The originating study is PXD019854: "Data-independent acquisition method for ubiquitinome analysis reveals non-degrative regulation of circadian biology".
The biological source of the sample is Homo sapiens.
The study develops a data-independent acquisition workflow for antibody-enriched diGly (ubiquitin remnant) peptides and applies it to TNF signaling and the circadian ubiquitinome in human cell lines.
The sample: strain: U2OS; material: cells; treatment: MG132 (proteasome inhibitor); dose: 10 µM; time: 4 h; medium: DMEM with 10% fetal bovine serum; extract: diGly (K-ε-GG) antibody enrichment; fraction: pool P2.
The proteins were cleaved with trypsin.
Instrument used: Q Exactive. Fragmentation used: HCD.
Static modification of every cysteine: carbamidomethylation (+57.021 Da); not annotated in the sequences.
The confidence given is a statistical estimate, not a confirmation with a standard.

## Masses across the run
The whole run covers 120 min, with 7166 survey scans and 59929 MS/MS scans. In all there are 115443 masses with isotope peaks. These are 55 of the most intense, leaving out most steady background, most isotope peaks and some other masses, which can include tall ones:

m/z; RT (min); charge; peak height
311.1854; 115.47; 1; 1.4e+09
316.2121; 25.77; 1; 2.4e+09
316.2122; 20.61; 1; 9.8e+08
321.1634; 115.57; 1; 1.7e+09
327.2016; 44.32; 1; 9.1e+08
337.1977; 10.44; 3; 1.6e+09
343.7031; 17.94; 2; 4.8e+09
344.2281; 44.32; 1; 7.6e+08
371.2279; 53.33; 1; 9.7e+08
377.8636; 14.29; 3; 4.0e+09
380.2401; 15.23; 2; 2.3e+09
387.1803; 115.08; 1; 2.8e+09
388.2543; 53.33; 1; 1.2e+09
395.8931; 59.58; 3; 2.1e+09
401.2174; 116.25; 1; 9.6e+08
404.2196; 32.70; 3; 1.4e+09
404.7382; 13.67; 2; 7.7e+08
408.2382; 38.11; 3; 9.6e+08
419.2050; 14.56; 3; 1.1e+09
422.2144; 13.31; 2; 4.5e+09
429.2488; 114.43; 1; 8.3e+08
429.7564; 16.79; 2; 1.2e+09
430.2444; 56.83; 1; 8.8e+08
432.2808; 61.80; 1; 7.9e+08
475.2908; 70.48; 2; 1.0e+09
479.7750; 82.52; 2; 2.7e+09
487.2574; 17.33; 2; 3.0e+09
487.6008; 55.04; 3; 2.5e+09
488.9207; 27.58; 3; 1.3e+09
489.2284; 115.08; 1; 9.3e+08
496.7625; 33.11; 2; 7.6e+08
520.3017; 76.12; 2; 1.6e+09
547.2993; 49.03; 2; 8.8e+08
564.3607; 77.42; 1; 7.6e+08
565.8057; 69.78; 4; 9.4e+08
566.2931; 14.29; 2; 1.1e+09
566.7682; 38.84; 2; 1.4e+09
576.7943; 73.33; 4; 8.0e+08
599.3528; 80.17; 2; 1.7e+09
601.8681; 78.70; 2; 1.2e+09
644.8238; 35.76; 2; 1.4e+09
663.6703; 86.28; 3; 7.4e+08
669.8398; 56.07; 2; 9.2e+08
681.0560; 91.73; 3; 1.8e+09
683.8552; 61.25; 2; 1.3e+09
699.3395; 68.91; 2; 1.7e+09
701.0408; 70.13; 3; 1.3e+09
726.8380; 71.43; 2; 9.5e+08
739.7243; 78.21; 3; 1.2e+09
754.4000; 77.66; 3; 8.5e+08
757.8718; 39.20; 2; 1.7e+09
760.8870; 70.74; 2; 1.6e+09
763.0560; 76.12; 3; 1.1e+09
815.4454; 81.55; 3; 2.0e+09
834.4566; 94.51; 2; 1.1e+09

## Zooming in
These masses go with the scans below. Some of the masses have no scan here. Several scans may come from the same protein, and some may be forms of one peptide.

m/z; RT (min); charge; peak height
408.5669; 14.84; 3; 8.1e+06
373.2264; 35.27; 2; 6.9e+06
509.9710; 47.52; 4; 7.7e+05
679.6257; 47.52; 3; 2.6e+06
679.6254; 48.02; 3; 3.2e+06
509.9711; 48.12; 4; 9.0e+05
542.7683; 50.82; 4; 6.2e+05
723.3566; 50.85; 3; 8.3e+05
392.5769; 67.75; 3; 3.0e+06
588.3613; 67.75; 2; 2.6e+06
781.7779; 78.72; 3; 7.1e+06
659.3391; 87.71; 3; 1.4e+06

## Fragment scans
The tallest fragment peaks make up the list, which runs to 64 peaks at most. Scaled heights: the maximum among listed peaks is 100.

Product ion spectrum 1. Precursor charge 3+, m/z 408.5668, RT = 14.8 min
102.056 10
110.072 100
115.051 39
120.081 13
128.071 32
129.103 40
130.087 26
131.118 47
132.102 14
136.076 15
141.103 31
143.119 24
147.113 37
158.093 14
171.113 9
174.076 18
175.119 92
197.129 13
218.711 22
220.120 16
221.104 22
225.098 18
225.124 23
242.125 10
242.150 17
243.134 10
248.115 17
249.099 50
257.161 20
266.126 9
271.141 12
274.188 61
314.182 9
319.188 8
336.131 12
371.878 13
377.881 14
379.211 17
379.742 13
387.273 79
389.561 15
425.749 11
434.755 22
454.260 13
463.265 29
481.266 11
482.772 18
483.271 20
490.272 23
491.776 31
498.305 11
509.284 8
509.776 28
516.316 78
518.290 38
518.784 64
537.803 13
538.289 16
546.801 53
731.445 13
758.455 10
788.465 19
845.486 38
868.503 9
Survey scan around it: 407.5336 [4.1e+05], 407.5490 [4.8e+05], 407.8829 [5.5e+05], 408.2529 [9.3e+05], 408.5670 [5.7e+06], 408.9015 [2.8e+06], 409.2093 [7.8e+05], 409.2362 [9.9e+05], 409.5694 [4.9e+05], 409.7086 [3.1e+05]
Peaks accounted for:
m/z 175.12: y_1 +R
m/z 274.19: y_2 +V
m/z 387.27: y_3 +I
m/z 516.32: y_4 +E
m/z 758.46: y_5 +K(+114.04)
m/z 845.49: y_6 +S
m/z 491.78: y_7 2+ +H
m/z 242.15: b_2 +LQ
m/z 379.21: b_3 +H
m/z 158.09: y_1-NH3
m/z 257.16: y_2-NH3
m/z 498.31: y_4-H2O
m/z 482.77: y_7-H2O 2+
m/z 546.80: y_8-H2O 2+
m/z 225.12: b_2-NH3
m/z 225.10: int HS
m/z 243.13: int EI
m/z 266.13: int QH
m/z 102.06: immonium E
m/z 110.07: immonium H
m/z 483.27: y_7-H2O 2+ isotope
Rank 1: LQHSK(+114.04)EIVR
Match confidence: 99%
Protein: AP-4 complex subunit epsilon-1 (AP4E1, Q9UPM8)

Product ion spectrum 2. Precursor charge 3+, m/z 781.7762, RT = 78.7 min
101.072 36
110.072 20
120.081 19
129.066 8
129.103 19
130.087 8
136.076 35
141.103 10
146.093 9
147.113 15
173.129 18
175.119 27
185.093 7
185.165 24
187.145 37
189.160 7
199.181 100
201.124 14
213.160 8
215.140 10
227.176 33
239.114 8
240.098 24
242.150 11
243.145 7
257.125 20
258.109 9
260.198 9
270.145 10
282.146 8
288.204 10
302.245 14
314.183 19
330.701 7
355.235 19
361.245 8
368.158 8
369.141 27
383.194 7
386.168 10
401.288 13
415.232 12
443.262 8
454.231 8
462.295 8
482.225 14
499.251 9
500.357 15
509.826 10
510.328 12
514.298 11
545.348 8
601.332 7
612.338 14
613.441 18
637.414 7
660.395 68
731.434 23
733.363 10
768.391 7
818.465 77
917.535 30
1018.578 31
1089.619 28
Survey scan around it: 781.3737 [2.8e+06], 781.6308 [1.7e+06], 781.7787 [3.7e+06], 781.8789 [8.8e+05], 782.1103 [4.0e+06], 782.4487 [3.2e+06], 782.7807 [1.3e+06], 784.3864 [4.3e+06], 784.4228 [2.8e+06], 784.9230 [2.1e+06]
Peaks accounted for:
m/z 147.11: y_1 +K
m/z 260.20: y_2 +L
m/z 361.25: y_3 +T
m/z 462.30: y_4 +T
m/z 660.40: y_6 +PT
m/z 330.70: y_6 2+
m/z 731.43: y_7 +A
m/z 818.47: y_8 +S
m/z 917.54: y_9 +V
m/z 1018.58: y_10 +T
m/z 1089.62: y_11 +A
m/z 227.18: b_2 +LI
m/z 355.24: b_3 +Q
m/z 612.34: b_5 +QE
m/z 129.10: y_1-H2O
m/z 130.09: y_1-NH3
m/z 199.18: a_2
m/z 173.13: int LS-CO
m/z 187.15: int TL-CO
m/z 201.12: int LS
m/z 215.14: int TL
m/z 240.10: int QE-H2O
m/z 242.15: int IQ
m/z 257.13: int QQ
m/z 258.11: int QE
m/z 270.15: int APT
m/z 314.18: int K(+114.04)A
m/z 368.16: int QQE-H2O
m/z 386.17: int QQE
m/z 415.23: int K(+114.04)AT
m/z 443.26: int SLK(+114.04)
m/z 499.25: int IQQE
m/z 514.30: int SLK(+114.04)A
m/z 101.07: immonium Q
Rank 1: LIQQELSSLK(+114.04)ATVSAPTTTLK
Match confidence: 99%
Protein: AP-4 complex subunit epsilon-1 (AP4E1, Q9UPM8)

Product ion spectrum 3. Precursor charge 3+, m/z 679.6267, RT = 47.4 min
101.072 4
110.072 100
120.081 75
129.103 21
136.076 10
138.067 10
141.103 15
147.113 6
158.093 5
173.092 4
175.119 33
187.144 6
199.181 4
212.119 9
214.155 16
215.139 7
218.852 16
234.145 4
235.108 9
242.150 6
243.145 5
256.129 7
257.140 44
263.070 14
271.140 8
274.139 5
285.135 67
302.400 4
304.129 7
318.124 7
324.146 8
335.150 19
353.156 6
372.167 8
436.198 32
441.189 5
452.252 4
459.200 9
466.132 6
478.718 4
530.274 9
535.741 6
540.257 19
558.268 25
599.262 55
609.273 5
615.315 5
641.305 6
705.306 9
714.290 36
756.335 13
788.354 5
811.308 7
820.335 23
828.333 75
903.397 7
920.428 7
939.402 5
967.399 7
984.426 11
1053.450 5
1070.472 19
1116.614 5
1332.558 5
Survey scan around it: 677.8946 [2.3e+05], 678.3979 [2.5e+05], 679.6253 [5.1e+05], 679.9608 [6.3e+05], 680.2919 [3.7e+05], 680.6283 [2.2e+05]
Peaks accounted for:
m/z 175.12: y_1 +R
m/z 335.15: y_2 +C
m/z 436.20: y_3 +T
m/z 599.26: y_4 +Y
m/z 714.29: y_5 +D
m/z 828.33: y_6 +N
m/z 1070.47: y_7 +K(+114.04)
m/z 535.74: y_7 2+
m/z 609.27: y_8 2+ +F
m/z 1332.56: y_9 +D
m/z 285.14: b_2 +HF
m/z 372.17: b_3 +S
m/z 459.20: b_4 +S
m/z 558.27: b_5 +V
m/z 705.31: b_6 +M(+15.99)
m/z 353.16: b_6 2+
m/z 820.34: b_7 +D
m/z 967.40: b_8 +F
m/z 158.09: y_1-NH3
m/z 318.12: y_2-NH3
m/z 811.31: y_6-NH3
m/z 1053.45: y_7-NH3
m/z 441.19: b_4-H2O
m/z 540.26: b_5-H2O
m/z 641.31: b_6-CH4SO
m/z 756.34: b_7-CH4SO
m/z 903.40: b_8-CH4SO
m/z 257.14: a_2
m/z 530.27: a_5
m/z 939.40: a_8
m/z 235.11: int FS
m/z 256.13: int SSV-H2O
m/z 263.07: int M(+15.99)D
m/z 274.14: int SSV
m/z 110.07: immonium H
m/z 120.08: immonium F
m/z 136.08: immonium Y
Rank 1: HFSSVM(+15.99)DFK(+114.04)NDYTCR
Match confidence: 99%
Protein: Amphoterin-induced protein 2 (AMIGO2, Q86SJ2)

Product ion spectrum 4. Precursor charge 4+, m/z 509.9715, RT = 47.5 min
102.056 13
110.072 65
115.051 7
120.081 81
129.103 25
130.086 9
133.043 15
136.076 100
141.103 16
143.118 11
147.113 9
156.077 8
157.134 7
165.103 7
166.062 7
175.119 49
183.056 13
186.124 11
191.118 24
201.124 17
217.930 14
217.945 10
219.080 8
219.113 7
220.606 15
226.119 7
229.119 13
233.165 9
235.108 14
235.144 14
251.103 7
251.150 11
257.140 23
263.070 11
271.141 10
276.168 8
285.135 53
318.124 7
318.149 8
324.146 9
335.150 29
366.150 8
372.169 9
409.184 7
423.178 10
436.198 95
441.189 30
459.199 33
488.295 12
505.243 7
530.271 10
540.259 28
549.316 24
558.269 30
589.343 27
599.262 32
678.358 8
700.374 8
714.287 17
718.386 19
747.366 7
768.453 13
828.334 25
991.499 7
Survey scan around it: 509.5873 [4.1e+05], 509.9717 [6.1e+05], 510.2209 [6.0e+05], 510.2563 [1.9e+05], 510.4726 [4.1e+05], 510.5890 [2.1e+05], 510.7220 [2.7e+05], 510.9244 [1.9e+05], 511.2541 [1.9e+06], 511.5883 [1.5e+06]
The same neutral mass as scan 3, in a different charge state and at about the same time. Recurring here: that scan's b_4, b_5, y_1, y_2, y_3, y_4, y_5 and y_6.
Peaks accounted for:
m/z 175.12: y_1 +R
m/z 335.15: y_2 +C
m/z 436.20: y_3 +T
m/z 599.26: y_4 +Y
m/z 714.29: y_5 +D
m/z 828.33: y_6 +N
m/z 285.14: b_2 +HF
m/z 372.17: b_3 +S
m/z 459.20: b_4 +S
m/z 558.27: b_5 +V
m/z 318.12: y_2-NH3
m/z 441.19: b_4-H2O
m/z 540.26: b_5-H2O
m/z 257.14: a_2
m/z 530.27: a_5
m/z 235.11: int FS
m/z 263.07: int M(+15.99)D
m/z 505.24: int DFK(+114.04)
m/z 110.07: immonium H
m/z 120.08: immonium F
m/z 133.04: immonium C(cam)
m/z 136.08: immonium Y
Rank 1: HFSSVM(+15.99)DFK(+114.04)NDYTCR
Match confidence: 99%
Protein: Amphoterin-induced protein 2 (AMIGO2, Q86SJ2)

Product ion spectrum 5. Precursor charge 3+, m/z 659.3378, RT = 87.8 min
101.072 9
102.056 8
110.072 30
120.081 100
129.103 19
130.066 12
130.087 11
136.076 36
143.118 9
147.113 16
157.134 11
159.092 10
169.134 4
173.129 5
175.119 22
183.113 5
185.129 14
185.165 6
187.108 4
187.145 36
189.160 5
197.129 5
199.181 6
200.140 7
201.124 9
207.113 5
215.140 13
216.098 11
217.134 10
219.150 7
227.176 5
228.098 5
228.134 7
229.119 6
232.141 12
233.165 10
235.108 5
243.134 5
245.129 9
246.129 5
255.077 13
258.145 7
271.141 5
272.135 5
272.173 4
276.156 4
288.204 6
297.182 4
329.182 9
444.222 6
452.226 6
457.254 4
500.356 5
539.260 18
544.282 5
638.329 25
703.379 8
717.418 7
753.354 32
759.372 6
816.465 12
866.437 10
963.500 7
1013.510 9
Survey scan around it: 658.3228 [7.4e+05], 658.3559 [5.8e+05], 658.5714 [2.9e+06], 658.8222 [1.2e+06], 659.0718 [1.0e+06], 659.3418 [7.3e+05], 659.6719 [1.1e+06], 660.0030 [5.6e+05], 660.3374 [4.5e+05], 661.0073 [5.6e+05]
Peaks accounted for:
m/z 175.12: y_1 +R
m/z 452.23: y_3 +YN
m/z 539.26: y_4 +S
m/z 638.33: y_5 +V
m/z 753.35: y_6 +D
m/z 866.44: y_7 +L
m/z 1013.51: y_8 +F
m/z 703.38: b_5
m/z 816.47: b_6 +L
m/z 963.50: b_7 +M(+15.99)
m/z 272.14: y_2-NH3
m/z 102.06: immonium E
m/z 120.08: immonium F
m/z 136.08: immonium Y
Rank 1: FK(+114.04)LAELM(+15.99)FLDVSYNR
Match confidence: 99%
Protein: Amphoterin-induced protein 2 (AMIGO2, Q86SJ2)

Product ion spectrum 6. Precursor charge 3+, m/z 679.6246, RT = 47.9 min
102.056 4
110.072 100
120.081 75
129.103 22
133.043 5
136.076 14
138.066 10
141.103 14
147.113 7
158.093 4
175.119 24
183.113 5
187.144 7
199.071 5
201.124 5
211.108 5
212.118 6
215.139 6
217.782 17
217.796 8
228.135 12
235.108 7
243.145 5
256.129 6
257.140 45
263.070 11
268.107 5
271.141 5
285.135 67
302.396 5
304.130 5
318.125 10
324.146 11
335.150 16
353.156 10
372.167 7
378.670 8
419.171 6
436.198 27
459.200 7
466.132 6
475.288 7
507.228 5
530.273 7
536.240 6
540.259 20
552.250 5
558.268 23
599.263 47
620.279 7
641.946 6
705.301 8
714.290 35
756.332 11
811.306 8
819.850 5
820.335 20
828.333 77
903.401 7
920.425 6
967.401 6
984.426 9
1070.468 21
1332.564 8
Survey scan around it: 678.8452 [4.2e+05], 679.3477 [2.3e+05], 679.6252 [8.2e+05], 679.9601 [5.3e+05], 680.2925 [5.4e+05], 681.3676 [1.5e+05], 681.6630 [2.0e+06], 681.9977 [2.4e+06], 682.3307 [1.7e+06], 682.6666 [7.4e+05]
Same neutral mass as scan 4, at another charge and at about the same time. Shared peaks include that scan's b_4, b_5, y_1, y_2, y_3, y_4, y_5 and y_6.
Peaks accounted for:
m/z 175.12: y_1 +R
m/z 335.15: y_2 +C
m/z 436.20: y_3 +T
m/z 599.26: y_4 +Y
m/z 714.29: y_5 +D
m/z 828.33: y_6 +N
m/z 1070.47: y_7 +K(+114.04)
m/z 1332.56: y_9 +DF
m/z 285.14: b_2 +HF
m/z 372.17: b_3 +S
m/z 459.20: b_4 +S
m/z 558.27: b_5 +V
m/z 705.30: b_6 +M(+15.99)
m/z 353.16: b_6 2+
m/z 820.34: b_7 +D
m/z 967.40: b_8 +F
m/z 158.09: y_1-NH3
m/z 318.13: y_2-NH3
m/z 419.17: y_3-NH3
m/z 811.31: y_6-NH3
m/z 540.26: b_5-H2O
m/z 756.33: b_7-CH4SO
m/z 903.40: b_8-CH4SO
m/z 257.14: a_2
m/z 530.27: a_5
m/z 235.11: int FS
m/z 263.07: int M(+15.99)D
m/z 110.07: immonium H
m/z 120.08: immonium F
m/z 133.04: immonium C(cam)
m/z 136.08: immonium Y
Rank 1: HFSSVM(+15.99)DFK(+114.04)NDYTCR
Match confidence: 99%
Protein: Amphoterin-induced protein 2 (AMIGO2, Q86SJ2)

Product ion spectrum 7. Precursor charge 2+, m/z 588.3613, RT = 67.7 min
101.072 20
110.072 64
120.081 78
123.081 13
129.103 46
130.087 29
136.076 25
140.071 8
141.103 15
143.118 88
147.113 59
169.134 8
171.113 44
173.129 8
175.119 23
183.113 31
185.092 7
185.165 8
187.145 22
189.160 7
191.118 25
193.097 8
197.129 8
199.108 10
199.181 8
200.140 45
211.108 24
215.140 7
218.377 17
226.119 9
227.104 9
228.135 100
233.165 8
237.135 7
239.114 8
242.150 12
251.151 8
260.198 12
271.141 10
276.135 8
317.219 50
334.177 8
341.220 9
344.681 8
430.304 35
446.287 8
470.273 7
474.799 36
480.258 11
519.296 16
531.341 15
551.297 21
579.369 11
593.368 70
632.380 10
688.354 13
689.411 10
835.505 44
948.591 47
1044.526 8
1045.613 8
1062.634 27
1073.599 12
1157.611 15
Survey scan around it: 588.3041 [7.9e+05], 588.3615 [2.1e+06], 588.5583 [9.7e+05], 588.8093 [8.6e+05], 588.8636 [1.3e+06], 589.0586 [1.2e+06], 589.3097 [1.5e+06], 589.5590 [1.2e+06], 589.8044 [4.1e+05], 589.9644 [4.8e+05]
Peaks accounted for:
m/z 147.11: y_1 +K
m/z 260.20: y_2 +L
m/z 317.22: y_3 +G
m/z 430.30: y_4 +L
m/z 593.37: y_5 +Y
m/z 835.51: y_6 +K(+114.04)
m/z 948.59: y_7 +L
m/z 474.80: y_7 2+
m/z 1062.63: y_8 +N
m/z 228.14: b_2 +IN
m/z 341.22: b_3 +L
m/z 129.10: y_1-H2O
m/z 130.09: y_1-NH3
m/z 1045.61: y_8-NH3
m/z 211.11: b_2-NH3
m/z 200.14: a_2
m/z 334.18: int YLG
m/z 470.27: int NLK(+114.04)
m/z 519.30: int LK(+114.04)Y
m/z 632.38: int LK(+114.04)YL
m/z 136.08: immonium Y
Rank 1: INLK(+114.04)YLGLK
Match confidence: 99%
Protein: AP-4 complex subunit epsilon-1 (AP4E1, Q9UPM8)
Probably mixed in: AVAFQNPQTHVIENLHAAAYR/4 at m/z 588.31, with b_2 171.11, y_1 175.12, b_3 242.15, y_4 480.26, y_5 551.30, y_6 688.35, y_9 1044.53, y_10 1157.61

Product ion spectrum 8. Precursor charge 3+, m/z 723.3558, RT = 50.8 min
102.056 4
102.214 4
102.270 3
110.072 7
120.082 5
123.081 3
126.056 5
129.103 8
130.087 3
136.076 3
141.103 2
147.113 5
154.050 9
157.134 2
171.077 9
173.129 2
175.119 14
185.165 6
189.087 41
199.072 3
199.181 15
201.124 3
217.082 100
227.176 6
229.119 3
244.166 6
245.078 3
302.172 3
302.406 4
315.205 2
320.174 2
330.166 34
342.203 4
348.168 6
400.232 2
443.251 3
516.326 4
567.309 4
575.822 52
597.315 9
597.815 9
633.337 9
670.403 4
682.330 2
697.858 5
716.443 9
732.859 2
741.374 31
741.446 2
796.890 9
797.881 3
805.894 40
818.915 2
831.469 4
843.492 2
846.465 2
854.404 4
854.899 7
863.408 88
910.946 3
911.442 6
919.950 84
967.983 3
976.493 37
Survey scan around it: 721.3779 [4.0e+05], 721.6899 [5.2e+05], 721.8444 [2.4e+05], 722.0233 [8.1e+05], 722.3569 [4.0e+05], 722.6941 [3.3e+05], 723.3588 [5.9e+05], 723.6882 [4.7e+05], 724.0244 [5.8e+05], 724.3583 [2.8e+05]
Peaks accounted for:
m/z 175.12: y_1 +R
m/z 516.33: y_3 +VK(+114.04)
m/z 716.44: y_5 +TV
m/z 831.47: y_6 +D
m/z 575.82: y_8 2+ +YR
m/z 633.34: y_9 2+ +D
m/z 697.86: y_10 2+ +E
m/z 741.37: y_11 2+ +S
m/z 805.89: y_12 2+ +E
m/z 863.41: y_13 2+ +D
m/z 919.95: y_14 2+ +L
m/z 976.49: y_15 2+ +I
m/z 217.08: b_2 +SE
m/z 330.17: b_3 +I
m/z 443.25: b_4 +L
m/z 400.23: y_2-NH3
m/z 567.31: y_8-NH3 2+
m/z 732.86: y_11-NH3 2+
m/z 796.89: y_12-H2O 2+
m/z 854.40: y_13-H2O 2+
m/z 854.90: y_13-NH3 2+
m/z 910.95: y_14-H2O 2+
m/z 911.44: y_14-NH3 2+
m/z 967.98: y_15-NH3 2+
m/z 199.07: b_2-H2O
m/z 189.09: a_2
m/z 302.17: a_3
m/z 173.13: int TV-CO
m/z 199.18: int IL-CO
m/z 201.12: int TV
m/z 227.18: int IL
m/z 229.12: int LD
m/z 245.08: int DE
m/z 320.17: int YR
m/z 342.20: int ILD
m/z 102.06: immonium E
m/z 136.08: immonium Y
Rank 1: SEILDESEDYRDTVVK(+114.04)R
Match confidence: 99%
Protein: Metal transporter CNNM3 (CNNM3, Q8NE01)

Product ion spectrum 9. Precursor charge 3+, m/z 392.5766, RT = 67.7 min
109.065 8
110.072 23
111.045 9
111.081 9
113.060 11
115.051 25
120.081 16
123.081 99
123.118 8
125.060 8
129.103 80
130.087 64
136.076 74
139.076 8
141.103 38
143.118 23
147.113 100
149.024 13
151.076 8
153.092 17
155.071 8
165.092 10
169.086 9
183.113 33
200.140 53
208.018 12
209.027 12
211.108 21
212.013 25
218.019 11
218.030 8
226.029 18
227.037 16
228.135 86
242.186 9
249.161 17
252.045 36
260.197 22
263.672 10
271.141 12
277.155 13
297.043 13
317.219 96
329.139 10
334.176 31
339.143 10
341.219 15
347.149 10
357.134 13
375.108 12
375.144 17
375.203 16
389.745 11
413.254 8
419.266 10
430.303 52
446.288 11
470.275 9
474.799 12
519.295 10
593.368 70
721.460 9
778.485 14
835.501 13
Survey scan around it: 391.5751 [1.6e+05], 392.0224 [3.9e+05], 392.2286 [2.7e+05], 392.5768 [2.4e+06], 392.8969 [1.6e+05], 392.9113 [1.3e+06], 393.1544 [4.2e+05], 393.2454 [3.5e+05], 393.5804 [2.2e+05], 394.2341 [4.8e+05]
Same neutral mass as scan 7, in a different charge state and at about the same time. The peaks in common include that scan's b_3, y_1, y_2, y_3, y_4, y_5, y_6 and y_7 2+.
Peaks accounted for:
m/z 147.11: y_1 +K
m/z 260.20: y_2 +L
m/z 317.22: y_3 +G
m/z 430.30: y_4 +L
m/z 593.37: y_5 +Y
m/z 835.50: y_6 +K(+114.04)
m/z 474.80: y_7 2+ +L
m/z 228.14: b_2 +IN
m/z 341.22: b_3 +L
m/z 129.10: y_1-H2O
m/z 130.09: y_1-NH3
m/z 242.19: y_2-H2O
m/z 211.11: b_2-NH3
m/z 200.14: a_2
m/z 249.16: int YL-CO
m/z 277.16: int YL
m/z 334.18: int YLG
m/z 470.28: int NLK(+114.04)
m/z 519.30: int LK(+114.04)Y
m/z 136.08: immonium Y
Rank 1: INLK(+114.04)YLGLK
Match confidence: 99%
Protein: AP-4 complex subunit epsilon-1 (AP4E1, Q9UPM8)

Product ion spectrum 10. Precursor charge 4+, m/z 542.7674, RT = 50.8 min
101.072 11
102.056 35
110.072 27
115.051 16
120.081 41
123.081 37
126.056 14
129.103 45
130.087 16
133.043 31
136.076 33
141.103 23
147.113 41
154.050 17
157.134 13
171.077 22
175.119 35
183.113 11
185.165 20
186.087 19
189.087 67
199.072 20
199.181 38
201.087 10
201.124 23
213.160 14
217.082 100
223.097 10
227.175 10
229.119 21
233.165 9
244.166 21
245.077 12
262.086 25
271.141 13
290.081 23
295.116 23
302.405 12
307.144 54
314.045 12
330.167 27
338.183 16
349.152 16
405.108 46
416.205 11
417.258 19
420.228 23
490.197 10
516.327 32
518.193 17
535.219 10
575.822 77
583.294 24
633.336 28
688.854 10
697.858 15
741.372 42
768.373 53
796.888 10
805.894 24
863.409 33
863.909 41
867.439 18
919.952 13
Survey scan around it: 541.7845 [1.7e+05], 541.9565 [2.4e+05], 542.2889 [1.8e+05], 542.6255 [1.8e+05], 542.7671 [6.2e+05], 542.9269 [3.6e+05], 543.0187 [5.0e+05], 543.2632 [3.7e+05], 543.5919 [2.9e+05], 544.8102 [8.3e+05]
Same neutral mass as scan 8, in a different charge state and at about the same time. The peaks in common include scan 8's y_3, y_8 2+, y_9 2+, y_10 2+, y_11 2+, y_12 2+, y_13 2+ and y_14 2+.
Peaks accounted for:
m/z 175.12: y_1 +R
m/z 417.26: y_2 +K(+114.04)
m/z 516.33: y_3 +V
m/z 575.82: y_8 2+
m/z 633.34: y_9 2+ +D
m/z 697.86: y_10 2+ +E
m/z 741.37: y_11 2+ +S
m/z 805.89: y_12 2+ +E
m/z 863.41: y_13 2+ +D
m/z 919.95: y_14 2+ +L
m/z 217.08: b_2 +SE
m/z 330.17: b_3 +I
m/z 688.85: y_10-H2O 2+
m/z 796.89: y_12-H2O 2+
m/z 199.07: b_2-H2O
m/z 189.09: a_2
m/z 102.06: immonium E
m/z 136.08: immonium Y
m/z 863.91: y_13 2+ isotope
Rank 1: SEILDESEDYRDTVVK(+114.04)R
Match confidence: 99%
Protein: Metal transporter CNNM3 (CNNM3, Q8NE01)

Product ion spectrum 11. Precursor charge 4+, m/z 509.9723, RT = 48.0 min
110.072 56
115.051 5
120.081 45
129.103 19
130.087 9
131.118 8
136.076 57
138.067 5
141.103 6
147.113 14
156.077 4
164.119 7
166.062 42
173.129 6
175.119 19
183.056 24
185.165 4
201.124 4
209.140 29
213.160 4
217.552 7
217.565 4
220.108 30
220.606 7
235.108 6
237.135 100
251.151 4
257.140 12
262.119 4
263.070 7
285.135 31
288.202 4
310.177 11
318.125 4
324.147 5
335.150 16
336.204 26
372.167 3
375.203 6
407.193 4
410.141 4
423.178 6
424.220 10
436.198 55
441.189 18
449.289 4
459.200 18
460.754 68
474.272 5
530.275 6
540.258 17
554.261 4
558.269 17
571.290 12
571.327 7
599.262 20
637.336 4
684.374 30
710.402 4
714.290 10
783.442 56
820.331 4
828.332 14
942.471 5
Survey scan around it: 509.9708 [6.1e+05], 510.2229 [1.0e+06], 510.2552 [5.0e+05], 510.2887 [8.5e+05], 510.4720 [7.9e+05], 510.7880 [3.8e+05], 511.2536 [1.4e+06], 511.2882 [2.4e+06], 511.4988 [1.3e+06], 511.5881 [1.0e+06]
The same neutral mass as scan 3, in a different charge state. Shared peaks include that scan's b_5, b_7, y_1, y_2, y_3, y_4, y_5 and y_6.
Peaks accounted for:
m/z 175.12: y_1 +R
m/z 335.15: y_2 +C
m/z 436.20: y_3 +T
m/z 599.26: y_4 +Y
m/z 714.29: y_5 +D
m/z 828.33: y_6 +N
m/z 285.14: b_2 +HF
m/z 372.17: b_3 +S
m/z 459.20: b_4 +S
m/z 558.27: b_5 +V
m/z 820.33: b_7 +M(+15.99)D
m/z 318.13: y_2-NH3
m/z 441.19: b_4-H2O
m/z 540.26: b_5-H2O
m/z 257.14: a_2
m/z 530.28: a_5
m/z 410.14: int M(+15.99)DF
m/z 110.07: immonium H
m/z 120.08: immonium F
m/z 136.08: immonium Y
Rank 1: HFSSVM(+15.99)DFK(+114.04)NDYTCR
Match confidence: 99%
Protein: Amphoterin-induced protein 2 (AMIGO2, Q86SJ2)
Probably mixed in: VHVIFNYK/2 at m/z 510.29, with y_1 147.11, b_2 237.14, y_2 310.18, b_3 336.20, y_3 424.22, b_4 449.29, y_4 571.29, y_5 684.37, b_6 710.40, y_6 783.44

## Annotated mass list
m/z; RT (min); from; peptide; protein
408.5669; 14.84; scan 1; LQHSK(+114.04)EIVR; AP4E1
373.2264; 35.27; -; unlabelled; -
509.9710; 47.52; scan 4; HFSSVM(+15.99)DFK(+114.04)NDYTCR; AMIGO2
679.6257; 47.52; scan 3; HFSSVM(+15.99)DFK(+114.04)NDYTCR; AMIGO2
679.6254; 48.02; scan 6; HFSSVM(+15.99)DFK(+114.04)NDYTCR; AMIGO2
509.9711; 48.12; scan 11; HFSSVM(+15.99)DFK(+114.04)NDYTCR; AMIGO2
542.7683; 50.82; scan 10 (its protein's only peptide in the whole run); SEILDESEDYRDTVVK(+114.04)R; CNNM3 (rests on one peptide)
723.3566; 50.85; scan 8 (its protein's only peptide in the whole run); SEILDESEDYRDTVVK(+114.04)R; CNNM3 (rests on one peptide)
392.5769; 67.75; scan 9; INLK(+114.04)YLGLK; AP4E1
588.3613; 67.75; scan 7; INLK(+114.04)YLGLK; AP4E1
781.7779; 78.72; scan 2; LIQQELSSLK(+114.04)ATVSAPTTTLK; AP4E1
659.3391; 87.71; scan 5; FK(+114.04)LAELM(+15.99)FLDVSYNR; AMIGO2

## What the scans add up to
- Scans 1, 2, 7 and 9: 3 peptides of AP-4 complex subunit epsilon-1 (AP4E1, Q9UPM8). These scans cover residues 55-75, 177-185 and 350-358 of its 1137 residues.
- Scans 3, 4, 5, 6 and 11: 2 peptides of Amphoterin-induced protein 2 (AMIGO2, Q86SJ2). These scans cover residues 189-203 and 247-261 of its 522 residues.